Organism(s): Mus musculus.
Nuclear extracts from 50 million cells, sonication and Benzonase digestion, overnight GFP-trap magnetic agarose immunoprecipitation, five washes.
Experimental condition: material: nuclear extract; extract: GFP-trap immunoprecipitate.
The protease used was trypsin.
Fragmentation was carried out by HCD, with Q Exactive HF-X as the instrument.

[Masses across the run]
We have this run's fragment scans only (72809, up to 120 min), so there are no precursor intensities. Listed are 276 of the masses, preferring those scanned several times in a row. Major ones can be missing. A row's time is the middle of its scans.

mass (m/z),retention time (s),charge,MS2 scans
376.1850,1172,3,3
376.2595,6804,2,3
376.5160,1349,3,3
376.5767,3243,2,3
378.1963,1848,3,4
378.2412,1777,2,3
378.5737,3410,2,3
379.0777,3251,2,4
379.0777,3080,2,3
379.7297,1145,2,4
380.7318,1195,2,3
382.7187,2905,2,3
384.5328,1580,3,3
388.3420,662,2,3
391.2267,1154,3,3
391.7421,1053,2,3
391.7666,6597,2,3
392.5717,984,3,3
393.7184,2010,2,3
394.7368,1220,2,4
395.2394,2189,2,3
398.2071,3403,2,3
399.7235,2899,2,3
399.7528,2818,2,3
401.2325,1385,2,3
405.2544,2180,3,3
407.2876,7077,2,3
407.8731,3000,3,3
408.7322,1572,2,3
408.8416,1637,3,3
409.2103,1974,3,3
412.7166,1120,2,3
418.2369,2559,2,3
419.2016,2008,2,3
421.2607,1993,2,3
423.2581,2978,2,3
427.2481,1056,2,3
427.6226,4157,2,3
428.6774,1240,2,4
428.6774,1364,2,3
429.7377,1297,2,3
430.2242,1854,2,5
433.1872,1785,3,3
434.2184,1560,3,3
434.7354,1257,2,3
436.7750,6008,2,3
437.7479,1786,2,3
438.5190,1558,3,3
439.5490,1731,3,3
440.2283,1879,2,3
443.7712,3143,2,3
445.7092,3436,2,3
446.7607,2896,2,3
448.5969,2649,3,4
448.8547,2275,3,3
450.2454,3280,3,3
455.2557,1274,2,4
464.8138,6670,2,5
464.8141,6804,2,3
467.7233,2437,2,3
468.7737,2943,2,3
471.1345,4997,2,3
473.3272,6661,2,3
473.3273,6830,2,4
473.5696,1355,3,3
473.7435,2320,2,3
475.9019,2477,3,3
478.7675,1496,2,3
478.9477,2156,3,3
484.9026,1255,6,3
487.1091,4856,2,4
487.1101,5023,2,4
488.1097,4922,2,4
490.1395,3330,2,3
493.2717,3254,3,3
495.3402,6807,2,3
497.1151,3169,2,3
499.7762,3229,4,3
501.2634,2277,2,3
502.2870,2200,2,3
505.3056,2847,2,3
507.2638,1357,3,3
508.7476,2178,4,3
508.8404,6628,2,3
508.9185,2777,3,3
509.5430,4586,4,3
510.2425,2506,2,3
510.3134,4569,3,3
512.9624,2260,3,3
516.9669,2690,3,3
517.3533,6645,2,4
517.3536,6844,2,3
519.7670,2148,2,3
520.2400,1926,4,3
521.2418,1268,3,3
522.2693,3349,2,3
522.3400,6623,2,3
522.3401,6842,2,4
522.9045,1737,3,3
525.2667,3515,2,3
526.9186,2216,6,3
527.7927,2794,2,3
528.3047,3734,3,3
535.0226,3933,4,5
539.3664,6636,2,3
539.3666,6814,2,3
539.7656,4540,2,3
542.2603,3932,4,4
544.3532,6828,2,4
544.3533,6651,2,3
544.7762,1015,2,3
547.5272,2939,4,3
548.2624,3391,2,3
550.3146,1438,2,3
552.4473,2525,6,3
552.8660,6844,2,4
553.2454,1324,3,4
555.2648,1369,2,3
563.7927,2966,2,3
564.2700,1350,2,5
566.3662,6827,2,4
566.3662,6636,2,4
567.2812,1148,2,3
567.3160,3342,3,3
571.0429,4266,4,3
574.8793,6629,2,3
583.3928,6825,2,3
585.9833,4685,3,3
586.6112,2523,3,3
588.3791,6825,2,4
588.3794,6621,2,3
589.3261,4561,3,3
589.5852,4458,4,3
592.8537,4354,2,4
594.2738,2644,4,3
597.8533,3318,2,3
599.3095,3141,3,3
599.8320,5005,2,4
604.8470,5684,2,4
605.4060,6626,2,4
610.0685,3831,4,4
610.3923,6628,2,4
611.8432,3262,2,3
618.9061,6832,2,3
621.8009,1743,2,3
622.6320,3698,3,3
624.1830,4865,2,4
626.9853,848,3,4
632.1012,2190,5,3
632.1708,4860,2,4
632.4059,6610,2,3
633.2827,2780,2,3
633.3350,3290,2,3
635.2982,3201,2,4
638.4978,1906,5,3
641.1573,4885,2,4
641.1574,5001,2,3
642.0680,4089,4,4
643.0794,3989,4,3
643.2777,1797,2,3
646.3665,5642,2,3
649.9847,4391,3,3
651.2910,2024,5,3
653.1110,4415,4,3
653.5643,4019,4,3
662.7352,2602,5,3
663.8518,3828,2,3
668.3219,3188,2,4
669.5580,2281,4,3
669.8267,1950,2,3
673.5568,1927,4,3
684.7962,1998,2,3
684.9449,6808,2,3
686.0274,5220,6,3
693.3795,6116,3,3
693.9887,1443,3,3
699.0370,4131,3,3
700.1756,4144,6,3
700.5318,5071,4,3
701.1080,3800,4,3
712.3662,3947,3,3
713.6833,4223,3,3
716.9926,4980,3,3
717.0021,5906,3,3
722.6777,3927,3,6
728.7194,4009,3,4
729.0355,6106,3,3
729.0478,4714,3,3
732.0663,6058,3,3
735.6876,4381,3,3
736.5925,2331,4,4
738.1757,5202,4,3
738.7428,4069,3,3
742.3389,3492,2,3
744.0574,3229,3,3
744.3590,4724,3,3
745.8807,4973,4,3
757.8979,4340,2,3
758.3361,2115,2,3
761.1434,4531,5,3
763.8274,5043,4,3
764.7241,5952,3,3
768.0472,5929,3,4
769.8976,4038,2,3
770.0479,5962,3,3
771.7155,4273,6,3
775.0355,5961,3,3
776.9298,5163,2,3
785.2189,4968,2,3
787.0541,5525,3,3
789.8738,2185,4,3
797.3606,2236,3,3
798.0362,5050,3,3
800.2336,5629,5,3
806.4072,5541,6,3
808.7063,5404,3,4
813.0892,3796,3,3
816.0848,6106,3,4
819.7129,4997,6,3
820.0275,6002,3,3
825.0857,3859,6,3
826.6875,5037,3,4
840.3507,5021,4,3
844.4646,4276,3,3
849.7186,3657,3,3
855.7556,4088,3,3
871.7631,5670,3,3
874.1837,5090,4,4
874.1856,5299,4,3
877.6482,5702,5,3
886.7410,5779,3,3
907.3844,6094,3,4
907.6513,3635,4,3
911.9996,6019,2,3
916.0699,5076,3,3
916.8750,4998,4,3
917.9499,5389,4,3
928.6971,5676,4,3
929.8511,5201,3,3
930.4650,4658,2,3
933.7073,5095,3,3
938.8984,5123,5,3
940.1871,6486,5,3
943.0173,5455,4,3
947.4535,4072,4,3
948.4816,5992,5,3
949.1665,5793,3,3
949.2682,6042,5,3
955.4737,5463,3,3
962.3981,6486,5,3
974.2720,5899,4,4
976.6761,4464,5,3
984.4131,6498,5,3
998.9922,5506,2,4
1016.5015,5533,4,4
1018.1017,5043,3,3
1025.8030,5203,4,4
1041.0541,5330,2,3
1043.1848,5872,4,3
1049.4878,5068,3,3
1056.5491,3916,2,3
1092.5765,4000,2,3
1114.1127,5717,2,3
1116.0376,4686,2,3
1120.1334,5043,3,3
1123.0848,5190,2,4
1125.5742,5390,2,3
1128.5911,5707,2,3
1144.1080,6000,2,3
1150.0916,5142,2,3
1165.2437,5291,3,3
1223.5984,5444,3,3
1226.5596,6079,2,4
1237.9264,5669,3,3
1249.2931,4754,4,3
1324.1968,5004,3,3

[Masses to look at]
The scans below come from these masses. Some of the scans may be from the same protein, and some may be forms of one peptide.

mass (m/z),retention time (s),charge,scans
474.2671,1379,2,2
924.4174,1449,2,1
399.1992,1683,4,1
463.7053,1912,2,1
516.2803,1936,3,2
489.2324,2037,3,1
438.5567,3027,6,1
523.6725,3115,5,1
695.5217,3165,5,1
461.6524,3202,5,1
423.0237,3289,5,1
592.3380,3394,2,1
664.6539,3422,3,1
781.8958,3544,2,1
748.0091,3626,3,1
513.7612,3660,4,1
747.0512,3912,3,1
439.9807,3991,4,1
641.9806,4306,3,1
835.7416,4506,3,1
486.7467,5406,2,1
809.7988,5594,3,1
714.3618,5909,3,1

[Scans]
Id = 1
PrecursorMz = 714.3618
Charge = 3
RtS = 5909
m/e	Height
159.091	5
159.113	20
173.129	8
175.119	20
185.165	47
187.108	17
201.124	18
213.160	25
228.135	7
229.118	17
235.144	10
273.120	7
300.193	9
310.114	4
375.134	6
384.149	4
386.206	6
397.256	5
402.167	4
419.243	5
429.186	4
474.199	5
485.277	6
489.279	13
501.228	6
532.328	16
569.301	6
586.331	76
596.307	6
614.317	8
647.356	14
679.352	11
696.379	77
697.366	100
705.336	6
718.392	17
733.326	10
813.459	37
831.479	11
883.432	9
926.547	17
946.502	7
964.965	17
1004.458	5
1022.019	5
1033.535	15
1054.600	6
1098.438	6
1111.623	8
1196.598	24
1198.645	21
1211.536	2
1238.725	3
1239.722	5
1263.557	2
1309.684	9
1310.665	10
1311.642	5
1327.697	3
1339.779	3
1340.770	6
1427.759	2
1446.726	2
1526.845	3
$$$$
Sequences that fit: {"VLYFGDHLYSDLADLMLR": "99%"}
Identified fragments: 175.119 -> y1, 185.165 -> a2, 213.160 -> b2, 310.114 -> int GDH, 419.243 -> y3, 532.328 -> y4, 647.356 -> y5, 718.392 -> y6, 813.459 -> y7-H2O, 831.479 -> y7, 883.432 -> y15^2+, 946.502 -> y8, 964.965 -> y16^2+, 1033.535 -> y9, 1196.598 -> y10, 1309.684 -> y11
Apparently also in the isolation window: SVIVSQWTSMLQVVALHLK/3 at m/z 713.74, with 187.108 -> b2, 300.193 -> b3, 397.256 -> y3, 1238.725 -> y11, 1339.779 -> y12

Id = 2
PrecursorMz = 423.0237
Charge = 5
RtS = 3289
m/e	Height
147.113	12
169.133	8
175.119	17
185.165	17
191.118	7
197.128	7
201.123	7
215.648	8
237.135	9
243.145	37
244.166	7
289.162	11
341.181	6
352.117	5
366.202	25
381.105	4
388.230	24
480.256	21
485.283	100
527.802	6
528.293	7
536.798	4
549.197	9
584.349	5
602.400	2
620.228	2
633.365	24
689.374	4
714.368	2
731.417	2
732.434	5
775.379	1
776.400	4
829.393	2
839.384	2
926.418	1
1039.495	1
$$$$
Sequences that fit: {"VHTDKEESLLLDWDRVR": "99%"}
Identified fragments: 175.119 -> y1, 215.648 -> y3^2+, 237.135 -> b2, 366.202 -> y5^2+, 480.256 -> y7^2+, 528.293 -> y4-NH3, 536.798 -> y8^2+, 714.368 -> y5-NH3, 775.379 -> b13-NH3^2+, 829.393 -> y6-NH3, 839.384 -> b7, 926.418 -> b8

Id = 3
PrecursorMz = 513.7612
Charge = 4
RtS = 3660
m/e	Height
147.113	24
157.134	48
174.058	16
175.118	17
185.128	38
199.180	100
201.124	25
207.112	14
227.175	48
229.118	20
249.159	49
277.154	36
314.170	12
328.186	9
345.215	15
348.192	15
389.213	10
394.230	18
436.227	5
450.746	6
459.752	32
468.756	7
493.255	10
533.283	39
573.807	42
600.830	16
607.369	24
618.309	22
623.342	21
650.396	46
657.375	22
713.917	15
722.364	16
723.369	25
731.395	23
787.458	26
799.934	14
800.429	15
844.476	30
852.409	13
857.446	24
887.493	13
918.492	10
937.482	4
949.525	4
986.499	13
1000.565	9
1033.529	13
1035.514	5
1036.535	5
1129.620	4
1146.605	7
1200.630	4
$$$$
Sequences that fit: {"LYASDQEVLDMHSFLRK": "99%"}
Identified fragments: 147.113 -> y1, 249.159 -> a2, 277.154 -> b2, 328.186 -> int VLD, 348.192 -> b3, 394.230 -> y6^2+, 450.746 -> y7-H2O^2+, 459.752 -> y7^2+, 573.807 -> y9^2+, 623.342 -> y10^2+, 650.396 -> y5, 787.458 -> y6, 918.492 -> y7, 1033.529 -> y8, 1146.605 -> y9

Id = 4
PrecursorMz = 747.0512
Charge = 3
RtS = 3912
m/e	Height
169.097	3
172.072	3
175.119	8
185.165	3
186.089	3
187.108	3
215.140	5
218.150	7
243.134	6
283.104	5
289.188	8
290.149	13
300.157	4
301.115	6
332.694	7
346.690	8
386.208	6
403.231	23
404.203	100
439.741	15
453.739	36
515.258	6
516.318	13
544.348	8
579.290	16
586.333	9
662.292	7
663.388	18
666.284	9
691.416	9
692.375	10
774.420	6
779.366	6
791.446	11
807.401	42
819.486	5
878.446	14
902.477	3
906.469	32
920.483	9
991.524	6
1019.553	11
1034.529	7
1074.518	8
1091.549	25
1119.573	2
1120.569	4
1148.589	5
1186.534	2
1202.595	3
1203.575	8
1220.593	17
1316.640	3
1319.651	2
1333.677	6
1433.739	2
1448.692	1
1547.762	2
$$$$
Sequences that fit: no peptide assigned

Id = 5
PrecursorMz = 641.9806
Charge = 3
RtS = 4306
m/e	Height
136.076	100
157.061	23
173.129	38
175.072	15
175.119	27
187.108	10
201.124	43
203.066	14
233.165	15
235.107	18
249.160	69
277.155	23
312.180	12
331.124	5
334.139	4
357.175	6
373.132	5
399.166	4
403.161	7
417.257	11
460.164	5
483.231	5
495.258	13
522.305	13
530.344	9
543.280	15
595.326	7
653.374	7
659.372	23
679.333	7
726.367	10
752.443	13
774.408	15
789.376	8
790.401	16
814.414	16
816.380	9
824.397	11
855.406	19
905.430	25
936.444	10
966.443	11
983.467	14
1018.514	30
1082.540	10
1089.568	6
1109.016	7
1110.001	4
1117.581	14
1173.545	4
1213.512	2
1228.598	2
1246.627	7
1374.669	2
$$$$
Compared with scan 3, this peptide measures about 128.10 Da lighter. Shared peaks include that scan's b2. Shifted by that mass: scan 3's y5 to 522.305 (y4 here), y7 to 790.401 (y6 here), y8 to 905.430 (y7 here), y9 to 1018.514 (y8 here).
Sequences that fit: {"LYASDQEVLDMHSFLR": "99%"}
Identified fragments: 136.076 -> Imm-Y, 175.072 -> int SD-CO, 175.119 -> y1, 203.066 -> int SD, 235.107 -> int YA, 249.160 -> a2, 277.155 -> b2, 331.124 -> int SDQ, 357.175 -> int QEV, 460.164 -> int SDQE, 522.305 -> y4, 679.333 -> y11-NH3^2+, 790.401 -> y6, 824.397 -> y14^2+, 905.430 -> y7, 1018.514 -> y8, 1117.581 -> y9, 1246.627 -> y10, 1374.669 -> y11

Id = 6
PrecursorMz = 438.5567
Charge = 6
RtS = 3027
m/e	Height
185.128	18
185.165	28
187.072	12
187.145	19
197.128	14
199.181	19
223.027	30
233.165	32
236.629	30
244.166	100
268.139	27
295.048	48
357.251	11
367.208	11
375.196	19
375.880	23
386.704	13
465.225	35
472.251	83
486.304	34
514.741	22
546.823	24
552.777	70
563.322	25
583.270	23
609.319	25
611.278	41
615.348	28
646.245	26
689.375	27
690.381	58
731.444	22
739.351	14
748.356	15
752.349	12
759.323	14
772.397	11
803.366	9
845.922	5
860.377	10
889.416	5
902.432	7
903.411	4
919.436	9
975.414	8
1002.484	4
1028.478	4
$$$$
Sequences that fit: {"QRVEDFNRHLDTLTEHYDIPK": "90%"}
Identified fragments: 244.166 -> y2, 268.139 -> b2-NH3, 357.251 -> y3, 367.208 -> b3-NH3, 386.704 -> y6^2+, 514.741 -> b8-NH3^2+, 583.270 -> b9-NH3^2+, 611.278 -> b5-NH3, 748.356 -> y18^3+, 772.397 -> y6, 889.416 -> b7, 919.436 -> b15-NH3^2+, 1002.484 -> y8, 1028.478 -> b8-NH3

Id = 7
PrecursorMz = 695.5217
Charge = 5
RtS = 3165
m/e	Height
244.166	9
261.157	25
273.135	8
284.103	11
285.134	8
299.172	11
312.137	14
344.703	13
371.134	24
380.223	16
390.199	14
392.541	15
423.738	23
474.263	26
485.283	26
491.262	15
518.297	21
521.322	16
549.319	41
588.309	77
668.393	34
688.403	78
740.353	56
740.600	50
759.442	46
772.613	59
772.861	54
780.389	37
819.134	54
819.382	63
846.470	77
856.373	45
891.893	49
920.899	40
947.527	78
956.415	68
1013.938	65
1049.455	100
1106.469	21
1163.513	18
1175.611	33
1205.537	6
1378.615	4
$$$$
Sequences that fit: {"SNWEDDEQDRQRVPGNWDAPMTSAGLKEGGK": "90%"}
Identified fragments: 261.157 -> y3, 344.703 -> y7^2+, 371.134 -> b3-NH3, 380.223 -> y8^2+, 390.199 -> y4, 392.541 -> y12^3+, 423.738 -> y9^2+, 474.263 -> y10^2+, 518.297 -> y5, 588.309 -> y12^2+, 688.403 -> y7, 759.442 -> y8, 846.470 -> y9, 947.527 -> y10, 1175.611 -> y12

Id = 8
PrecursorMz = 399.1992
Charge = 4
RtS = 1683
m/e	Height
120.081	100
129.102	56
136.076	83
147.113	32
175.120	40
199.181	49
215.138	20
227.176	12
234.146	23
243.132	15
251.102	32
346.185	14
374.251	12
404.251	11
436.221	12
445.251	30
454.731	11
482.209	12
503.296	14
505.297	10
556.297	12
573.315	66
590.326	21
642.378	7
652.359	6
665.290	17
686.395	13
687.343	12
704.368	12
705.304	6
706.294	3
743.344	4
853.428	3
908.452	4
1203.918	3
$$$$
Sequences that fit: {"YSHGAGLGFNSEARK": "99%"}
Identified fragments: 120.081 -> Imm-F, 129.102 -> y1-H2O, 136.076 -> Imm-Y, 147.113 -> y1, 251.102 -> b2, 374.251 -> y3, 454.731 -> y8^2+, 503.296 -> y4, 590.326 -> y5, 687.343 -> y6-NH3, 704.368 -> y6, 743.344 -> b8, 908.452 -> y8

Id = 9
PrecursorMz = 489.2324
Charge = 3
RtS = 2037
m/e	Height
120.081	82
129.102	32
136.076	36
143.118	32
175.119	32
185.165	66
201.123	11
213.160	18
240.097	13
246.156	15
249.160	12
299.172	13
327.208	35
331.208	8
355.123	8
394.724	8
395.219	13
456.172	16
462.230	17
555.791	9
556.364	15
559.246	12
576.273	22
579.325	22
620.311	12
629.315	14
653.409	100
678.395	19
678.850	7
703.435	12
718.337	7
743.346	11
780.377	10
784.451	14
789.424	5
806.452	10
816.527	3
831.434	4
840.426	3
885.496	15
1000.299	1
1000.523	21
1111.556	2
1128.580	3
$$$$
Relative to scan 8, this peptide measures about 128.09 Da lighter. The peaks in common include that scan's b8. Shifted by that mass: that scan's y3 to 246.156 (y2 here), y5 to 462.230 (y4 here), y6 to 576.273 (y5 here).
Sequences that fit: {"YSHGAGLGFNSEAR": "90%"}
Identified fragments: 120.081 -> Imm-F, 136.076 -> Imm-Y, 175.119 -> y1, 246.156 -> y2, 299.172 -> int GAGL, 462.230 -> y4, 559.246 -> y5-NH3, 576.273 -> y5, 743.346 -> b8

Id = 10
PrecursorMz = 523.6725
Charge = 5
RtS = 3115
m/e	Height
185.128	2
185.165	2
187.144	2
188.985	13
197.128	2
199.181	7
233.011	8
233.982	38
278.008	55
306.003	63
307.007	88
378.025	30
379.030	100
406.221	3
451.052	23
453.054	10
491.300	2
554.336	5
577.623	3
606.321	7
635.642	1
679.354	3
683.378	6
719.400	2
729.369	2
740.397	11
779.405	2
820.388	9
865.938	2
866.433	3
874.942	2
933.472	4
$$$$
Sequences that fit: {"HEARPLADLRDNSVSSFLDSTRK": "60%"}
Identified fragments: 491.300 -> y4, 606.321 -> y5, 719.400 -> y6, 729.369 -> b13-H2O^2+, 779.405 -> b14-NH3^2+, 865.938 -> b16-H2O^2+, 866.433 -> b16-NH3^2+, 874.942 -> b16^2+

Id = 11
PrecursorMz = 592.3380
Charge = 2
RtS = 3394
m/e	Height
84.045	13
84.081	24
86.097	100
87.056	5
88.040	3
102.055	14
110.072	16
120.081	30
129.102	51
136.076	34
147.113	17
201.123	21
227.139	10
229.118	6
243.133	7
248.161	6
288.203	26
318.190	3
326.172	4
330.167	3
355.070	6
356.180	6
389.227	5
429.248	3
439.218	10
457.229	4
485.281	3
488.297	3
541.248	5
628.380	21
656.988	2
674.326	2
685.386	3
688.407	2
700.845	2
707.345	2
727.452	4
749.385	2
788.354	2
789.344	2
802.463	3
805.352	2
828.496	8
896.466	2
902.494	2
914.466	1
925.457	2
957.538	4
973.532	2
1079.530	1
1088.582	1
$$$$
Sequences that fit: {"(+42.01)-ALETVPKDLR": "99%"}
Identified fragments: 84.045 -> Imm-E-H2O, 84.081 -> Imm-K-NH3, 86.097 -> Imm-L/I, 88.040 -> Imm-D, 102.055 -> Imm-E, 227.139 -> b2, 288.203 -> y2, 330.167 -> int ETV, 356.180 -> b3, 439.218 -> b4-H2O, 457.229 -> b4, 628.380 -> y5, 727.452 -> y6, 828.496 -> y7, 896.466 -> b8, 957.538 -> y8

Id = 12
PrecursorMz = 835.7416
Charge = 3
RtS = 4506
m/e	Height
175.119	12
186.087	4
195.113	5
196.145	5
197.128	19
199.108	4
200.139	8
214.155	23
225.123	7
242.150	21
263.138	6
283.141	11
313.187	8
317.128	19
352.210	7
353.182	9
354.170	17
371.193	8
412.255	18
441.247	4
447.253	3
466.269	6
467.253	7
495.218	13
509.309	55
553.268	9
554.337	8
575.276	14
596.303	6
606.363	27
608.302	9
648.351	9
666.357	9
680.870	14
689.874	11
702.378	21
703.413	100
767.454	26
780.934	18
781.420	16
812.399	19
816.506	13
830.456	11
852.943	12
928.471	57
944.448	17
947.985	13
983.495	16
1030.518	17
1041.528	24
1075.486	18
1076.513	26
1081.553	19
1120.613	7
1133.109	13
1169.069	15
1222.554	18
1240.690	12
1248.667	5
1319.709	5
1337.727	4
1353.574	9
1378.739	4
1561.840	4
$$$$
Sequences that fit: {"APGQADANGEALDNVFFESLQRR": "90%"}
Identified fragments: 175.119 -> y1, 354.170 -> b4, 648.351 -> y10^2+, 947.985 -> y16^2+, 983.495 -> y17^2+, 1076.513 -> y19^2+, 1169.069 -> y21^2+
Apparently also in the isolation window: MGQMFMYDLYQSR/2 at m/z 835.36, with 317.128 -> b3, 666.357 -> y5, 944.448 -> y7, 1075.486 -> y8, 1222.554 -> y9

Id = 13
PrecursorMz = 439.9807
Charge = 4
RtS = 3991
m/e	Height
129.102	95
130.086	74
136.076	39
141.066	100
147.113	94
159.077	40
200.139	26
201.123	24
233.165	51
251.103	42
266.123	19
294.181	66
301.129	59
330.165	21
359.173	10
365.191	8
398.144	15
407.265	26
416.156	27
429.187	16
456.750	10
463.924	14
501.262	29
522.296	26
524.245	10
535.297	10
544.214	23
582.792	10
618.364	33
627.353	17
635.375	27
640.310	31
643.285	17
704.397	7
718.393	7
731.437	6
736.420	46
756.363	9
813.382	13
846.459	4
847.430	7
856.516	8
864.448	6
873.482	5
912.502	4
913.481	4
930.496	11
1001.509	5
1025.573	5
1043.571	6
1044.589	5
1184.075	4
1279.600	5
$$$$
Sequences that fit: {"ADYHQVLGHTLDIFK": "99%"}
Identified fragments: 129.102 -> y1-H2O, 130.086 -> y1-NH3, 136.076 -> Imm-Y, 147.113 -> y1, 159.077 -> a2, 294.181 -> y2, 330.165 -> int TLD, 365.191 -> int HQV, 407.265 -> y3, 416.156 -> int DYH, 429.187 -> int YHQ, 456.750 -> y8-H2O^2+, 522.296 -> y4, 544.214 -> int DYHQ, 627.353 -> y11-NH3^2+, 635.375 -> y5, 704.397 -> y12^2+, 736.420 -> y6, 873.482 -> y7, 912.502 -> y8-H2O, 913.481 -> y8-NH3, 930.496 -> y8, 1025.573 -> y9-H2O, 1043.571 -> y9

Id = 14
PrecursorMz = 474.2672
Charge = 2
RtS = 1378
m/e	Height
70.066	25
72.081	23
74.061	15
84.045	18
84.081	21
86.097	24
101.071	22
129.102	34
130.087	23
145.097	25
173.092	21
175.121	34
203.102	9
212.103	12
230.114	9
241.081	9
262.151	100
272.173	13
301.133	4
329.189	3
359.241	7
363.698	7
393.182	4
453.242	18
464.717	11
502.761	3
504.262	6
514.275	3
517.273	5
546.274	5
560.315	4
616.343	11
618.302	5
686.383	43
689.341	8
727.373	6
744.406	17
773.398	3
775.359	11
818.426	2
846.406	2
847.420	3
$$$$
Sequences that fit: no reliable match

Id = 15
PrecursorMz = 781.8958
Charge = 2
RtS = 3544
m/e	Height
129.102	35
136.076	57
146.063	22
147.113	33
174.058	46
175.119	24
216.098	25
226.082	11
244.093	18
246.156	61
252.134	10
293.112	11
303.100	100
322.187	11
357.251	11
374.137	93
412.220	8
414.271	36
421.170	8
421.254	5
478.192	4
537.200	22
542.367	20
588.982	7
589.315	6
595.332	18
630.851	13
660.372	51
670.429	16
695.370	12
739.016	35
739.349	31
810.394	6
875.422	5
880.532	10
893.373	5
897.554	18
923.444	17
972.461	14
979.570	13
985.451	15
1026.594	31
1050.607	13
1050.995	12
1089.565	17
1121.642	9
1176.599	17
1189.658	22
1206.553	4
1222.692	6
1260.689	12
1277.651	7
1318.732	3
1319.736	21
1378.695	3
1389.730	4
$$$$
Sequences that fit: {"(+42.01)-MEAYEQVQKGPLK": "99%"}
Identified fragments: 129.102 -> y1-H2O, 136.076 -> Imm-Y, 146.063 -> a1, 147.113 -> y1, 174.058 -> b1, 293.112 -> int YE, 303.100 -> b2, 357.251 -> y3, 374.137 -> b3, 414.271 -> y4, 421.170 -> int YEQ, 537.200 -> b4, 542.367 -> y5, 595.332 -> y10^2+, 630.851 -> y11^2+, 670.429 -> y6, 695.370 -> y12^2+, 880.532 -> y8-NH3, 893.373 -> b7, 897.554 -> y8, 1026.594 -> y9, 1189.658 -> y10, 1206.553 -> b10, 1260.689 -> y11, 1389.730 -> y12

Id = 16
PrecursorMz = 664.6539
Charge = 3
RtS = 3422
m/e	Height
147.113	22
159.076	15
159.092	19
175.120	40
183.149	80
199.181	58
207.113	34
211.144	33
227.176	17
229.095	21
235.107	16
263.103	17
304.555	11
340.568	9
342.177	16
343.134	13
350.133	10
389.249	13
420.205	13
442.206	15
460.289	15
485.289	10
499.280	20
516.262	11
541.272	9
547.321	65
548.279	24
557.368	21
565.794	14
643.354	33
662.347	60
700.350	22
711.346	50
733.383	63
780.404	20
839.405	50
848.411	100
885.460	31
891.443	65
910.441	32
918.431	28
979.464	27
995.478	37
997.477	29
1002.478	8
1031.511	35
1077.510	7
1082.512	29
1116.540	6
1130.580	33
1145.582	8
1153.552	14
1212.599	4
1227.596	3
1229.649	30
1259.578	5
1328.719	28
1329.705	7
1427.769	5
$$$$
Sequences that fit: {"YRDLYQASFDADSATLR": "99%"}
Identified fragments: 159.076 -> int AS, 175.120 -> y1, 207.113 -> int SF-CO, 235.107 -> int SF, 263.103 -> int FD, 350.133 -> int SFD, 389.249 -> y3, 420.205 -> b6^2+, 460.289 -> y4, 547.321 -> y5, 548.279 -> b4, 662.347 -> y6, 711.346 -> b5, 733.383 -> y7, 839.405 -> b6, 848.411 -> y8, 910.441 -> b7, 979.464 -> b8-H2O, 995.478 -> y9, 997.477 -> b8, 1082.512 -> y10, 1153.552 -> y11, 1259.578 -> b10

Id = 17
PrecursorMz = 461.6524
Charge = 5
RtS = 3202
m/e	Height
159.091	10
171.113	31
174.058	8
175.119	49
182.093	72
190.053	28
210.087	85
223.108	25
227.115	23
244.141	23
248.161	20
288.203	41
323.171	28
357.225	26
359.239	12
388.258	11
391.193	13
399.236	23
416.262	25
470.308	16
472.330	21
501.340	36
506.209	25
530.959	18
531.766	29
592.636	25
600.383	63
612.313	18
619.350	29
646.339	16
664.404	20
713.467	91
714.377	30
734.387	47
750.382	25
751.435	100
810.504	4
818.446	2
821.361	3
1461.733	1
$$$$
Sequences that fit: {"SRLLEDFRNNRYPNLQLR": "90%"}
Identified fragments: 175.119 -> y1, 227.115 -> b2-NH3, 244.141 -> b2, 288.203 -> y2, 357.225 -> b3, 399.236 -> y3-NH3, 416.262 -> y3, 470.308 -> b4, 530.959 -> y12^3+, 592.636 -> b14^3+, 612.313 -> y14^3+, 714.377 -> b6

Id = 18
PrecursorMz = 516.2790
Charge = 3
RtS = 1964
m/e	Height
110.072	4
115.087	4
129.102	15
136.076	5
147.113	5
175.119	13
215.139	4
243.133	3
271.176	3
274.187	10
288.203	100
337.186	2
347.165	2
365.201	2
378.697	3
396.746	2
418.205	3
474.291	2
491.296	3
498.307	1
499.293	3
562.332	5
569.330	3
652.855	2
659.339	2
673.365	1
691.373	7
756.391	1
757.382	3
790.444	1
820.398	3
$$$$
Sequences that fit: {"LEKEAWVEATSRK": "99%"}
Identified fragments: 129.102 -> y1-H2O, 147.113 -> y1, 215.139 -> a2, 243.133 -> b2, 337.186 -> y6-H2O^2+, 491.296 -> y4, 562.332 -> y5, 652.855 -> y11^2+, 673.365 -> y6-H2O, 691.373 -> y6, 757.382 -> b6, 790.444 -> y7

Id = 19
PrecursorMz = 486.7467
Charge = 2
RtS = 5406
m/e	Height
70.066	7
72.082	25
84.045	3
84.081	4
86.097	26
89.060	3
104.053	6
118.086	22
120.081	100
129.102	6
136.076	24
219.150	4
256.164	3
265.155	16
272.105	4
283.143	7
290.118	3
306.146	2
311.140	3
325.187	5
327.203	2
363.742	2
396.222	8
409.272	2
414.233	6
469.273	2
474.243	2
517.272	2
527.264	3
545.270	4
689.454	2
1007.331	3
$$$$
Sequences that fit: {"MSALAAYFV": "99%"}
Identified fragments: 72.082 -> Imm-V, 86.097 -> Imm-L/I, 104.053 -> Imm-M, 118.086 -> y1, 120.081 -> Imm-F, 136.076 -> Imm-Y, 256.164 -> int ALA, 265.155 -> y2, 272.105 -> b3-H2O, 283.143 -> int YF-CO, 290.118 -> b3, 306.146 -> int AAY, 311.140 -> int YF, 327.203 -> int ALAA, 474.243 -> b5, 527.264 -> b6-H2O

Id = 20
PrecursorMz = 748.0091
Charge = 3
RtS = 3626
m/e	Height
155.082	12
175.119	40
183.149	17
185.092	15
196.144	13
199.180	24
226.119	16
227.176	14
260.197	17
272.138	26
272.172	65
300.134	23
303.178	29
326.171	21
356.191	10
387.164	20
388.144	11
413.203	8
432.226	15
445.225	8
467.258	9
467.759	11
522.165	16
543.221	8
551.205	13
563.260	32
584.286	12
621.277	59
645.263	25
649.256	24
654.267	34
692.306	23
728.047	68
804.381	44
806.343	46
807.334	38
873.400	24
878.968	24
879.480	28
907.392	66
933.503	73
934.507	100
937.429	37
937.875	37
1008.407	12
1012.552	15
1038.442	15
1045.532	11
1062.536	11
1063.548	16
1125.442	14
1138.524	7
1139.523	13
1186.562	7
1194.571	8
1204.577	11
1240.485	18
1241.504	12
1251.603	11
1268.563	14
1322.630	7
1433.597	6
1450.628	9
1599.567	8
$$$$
Sequences that fit: {"SGQDYKIPIDSMTNEMEQR": "99%"}
Identified fragments: 175.119 -> y1, 303.178 -> y2, 326.171 -> int PID, 388.144 -> b4, 413.203 -> int PIDS, 432.226 -> y3, 445.225 -> b8^2+, 551.205 -> b5, 563.260 -> y4, 692.306 -> y5, 806.343 -> y6, 907.392 -> y7, 1038.442 -> y8, 1186.562 -> b11-H2O, 1204.577 -> b11, 1240.485 -> y10, 1433.597 -> y12-NH3, 1450.628 -> y12

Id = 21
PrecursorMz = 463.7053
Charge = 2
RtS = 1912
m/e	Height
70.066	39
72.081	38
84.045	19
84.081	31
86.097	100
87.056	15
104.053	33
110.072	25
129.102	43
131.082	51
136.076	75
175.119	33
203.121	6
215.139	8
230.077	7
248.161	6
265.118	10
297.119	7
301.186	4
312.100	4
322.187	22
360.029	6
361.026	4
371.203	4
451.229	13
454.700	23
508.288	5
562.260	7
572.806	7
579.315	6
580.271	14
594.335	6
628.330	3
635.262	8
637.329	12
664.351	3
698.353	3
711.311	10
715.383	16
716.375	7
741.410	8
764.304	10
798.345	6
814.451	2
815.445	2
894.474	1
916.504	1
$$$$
Sequences that fit: {"QSMEEFR": "99%"}
Identified fragments: 84.045 -> Imm-E-H2O, 104.053 -> Imm-M, 175.119 -> y1, 322.187 -> y2, 451.229 -> y3, 454.700 -> p-H2O^2+, 562.260 -> y4-H2O, 580.271 -> y4, 711.311 -> y5, 798.345 -> y6

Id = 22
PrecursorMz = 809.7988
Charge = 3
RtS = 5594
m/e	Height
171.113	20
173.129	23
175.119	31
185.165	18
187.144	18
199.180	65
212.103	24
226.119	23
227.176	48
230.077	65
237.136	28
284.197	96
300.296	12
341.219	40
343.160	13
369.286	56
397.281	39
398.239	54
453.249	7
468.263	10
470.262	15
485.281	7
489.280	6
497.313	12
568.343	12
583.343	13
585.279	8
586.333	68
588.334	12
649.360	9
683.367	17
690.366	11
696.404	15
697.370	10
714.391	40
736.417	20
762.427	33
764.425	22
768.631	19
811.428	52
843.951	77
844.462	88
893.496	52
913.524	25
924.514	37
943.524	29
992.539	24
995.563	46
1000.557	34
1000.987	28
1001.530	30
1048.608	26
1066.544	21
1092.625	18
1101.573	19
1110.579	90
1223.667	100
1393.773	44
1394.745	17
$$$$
Sequences that fit: {"GLAVAPASPGK(+14.02)AQPPKPDRVTSLR": "30%", "GLAVAPASPGKAQPPK(+14.02)PDRVTSLR": "30%"}
Identified fragments for the leading candidate: 171.113 -> b2, 175.119 -> y1, 341.219 -> b4, 649.360 -> b8-H2O, 764.425 -> b9, 924.514 -> y17^2+, 943.524 -> y8, 1393.773 -> y12

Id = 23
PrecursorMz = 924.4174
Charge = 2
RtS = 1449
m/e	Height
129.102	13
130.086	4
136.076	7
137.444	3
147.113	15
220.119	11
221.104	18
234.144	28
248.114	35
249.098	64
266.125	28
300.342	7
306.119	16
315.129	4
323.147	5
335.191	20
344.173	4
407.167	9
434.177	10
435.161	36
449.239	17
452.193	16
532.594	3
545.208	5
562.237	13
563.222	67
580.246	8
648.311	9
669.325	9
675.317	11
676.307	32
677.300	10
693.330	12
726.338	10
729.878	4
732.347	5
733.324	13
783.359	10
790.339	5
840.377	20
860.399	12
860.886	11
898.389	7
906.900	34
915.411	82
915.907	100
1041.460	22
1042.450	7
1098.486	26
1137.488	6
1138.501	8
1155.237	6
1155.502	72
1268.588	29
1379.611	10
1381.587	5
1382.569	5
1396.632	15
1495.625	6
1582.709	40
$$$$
Sequences that fit: {"QHGEQLGGGGSGGGGYNTSK": "99%"}
Identified fragments: 129.102 -> y1-H2O, 130.086 -> y1-NH3, 136.076 -> Imm-Y, 147.113 -> y1, 234.144 -> y2, 248.114 -> b2-H2O, 249.098 -> b2-NH3, 266.125 -> b2, 306.119 -> b3-NH3, 315.129 -> int GEQ, 323.147 -> b3, 335.191 -> y3, 434.177 -> b4-H2O, 435.161 -> b4-NH3, 449.239 -> y4, 452.193 -> b4, 562.237 -> b5-H2O, 563.222 -> b5-NH3, 580.246 -> b5, 669.325 -> y6, 675.317 -> b6-H2O, 676.307 -> b6-NH3, 693.330 -> b6, 726.338 -> y7, 732.347 -> b7-H2O, 733.324 -> b7-NH3, 783.359 -> y8, 790.339 -> b8-NH3, 840.377 -> y9, 860.399 -> y19^2+, 915.411 -> p-H2O^2+, 915.907 -> p-NH3^2+, 1041.460 -> y12, 1098.486 -> y13, 1137.488 -> y14-H2O, 1138.501 -> y14-H2O M+1, 1155.502 -> y14, 1268.588 -> y15, 1379.611 -> y16-NH3, 1381.587 -> b16-H2O, 1382.569 -> b16-NH3, 1396.632 -> y16, 1495.625 -> b17-H2O, 1582.709 -> y18

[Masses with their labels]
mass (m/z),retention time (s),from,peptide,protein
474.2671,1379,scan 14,unlabelled,-
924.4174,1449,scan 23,QHGEQLGGGGSGGGGYNTSK,Pum1
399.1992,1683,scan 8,YSHGAGLGFNSEARK,Knop1
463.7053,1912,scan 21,QSMEEFR,Ints7
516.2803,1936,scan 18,LEKEAWVEATSRK,Top3b
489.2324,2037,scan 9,YSHGAGLGFNSEAR,Knop1
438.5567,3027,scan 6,QRVEDFNRHLDTLTEHYDIPK,Fam32a
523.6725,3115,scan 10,HEARPLADLRDNSVSSFLDSTRK (uncertain),"Pml, if the peptide is right"
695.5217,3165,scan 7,SNWEDDEQDRQRVPGNWDAPMTSAGLKEGGK,Dnajb6
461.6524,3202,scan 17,SRLLEDFRNNRYPNLQLR,Pum1
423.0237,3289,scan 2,VHTDKEESLLLDWDRVR,Top3b
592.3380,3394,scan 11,(+42.01)-ALETVPKDLR,Supt4h1a (or a close relative)
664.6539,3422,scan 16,YRDLYQASFDADSATLR,Ints7
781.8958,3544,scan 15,(+42.01)-MEAYEQVQKGPLK,Fam32a
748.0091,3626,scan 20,SGQDYKIPIDSMTNEMEQR,Ints7
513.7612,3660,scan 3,LYASDQEVLDMHSFLRK,Pml
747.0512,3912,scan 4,unlabelled,-
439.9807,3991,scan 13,ADYHQVLGHTLDIFK,Top3b
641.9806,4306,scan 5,LYASDQEVLDMHSFLR,Pml
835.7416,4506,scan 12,APGQADANGEALDNVFFESLQRR,Pml
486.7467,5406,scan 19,MSALAAYFV,Top3b
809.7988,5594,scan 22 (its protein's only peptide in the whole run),GLAVAPASPGK(+14.02)AQPPKPDRVTSLR (only a guess),"Nhsl3, if the peptide is right (rests on one peptide)"
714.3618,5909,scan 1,VLYFGDHLYSDLADLMLR,Nt5dc2

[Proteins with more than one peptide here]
- Scans 2, 13, 18 and 19: 4 peptides of DNA topoisomerase 3-beta-1 (Top3b, Q9Z321). These scans cover residues 247-263, 279-291, 576-590 and 854-862 of its 862 residues.
- Scans 3, 5 and 12: 3 peptides of Protein PML (Pml, Q60953). These scans cover residues 98-120 and 342-358 of its 885 residues. Scan 10 may belong here too.
- Scans 6 and 15: 2 peptides of Protein FAM32A (Fam32a, Q9CR80). These scans cover residues 1-13 and 87-107 of its 112 residues.
- Scans 8 and 9: 2 peptides of Lysine-rich nucleolar protein 1 (Knop1, Q9Z2Q2). These scans cover residues 448-462 of its 478 residues.
- Scans 16, 20 and 21: 3 peptides of Integrator complex subunit 7 (Ints7, Q7TQK1). These scans cover residues 673-679, 685-701 and 862-880 of its 966 residues.
- Scans 17 and 23: 2 peptides of Pumilio homolog 1 (Pum1, Q80U78). These scans cover residues 88-107 and 831-848 of its 1189 residues.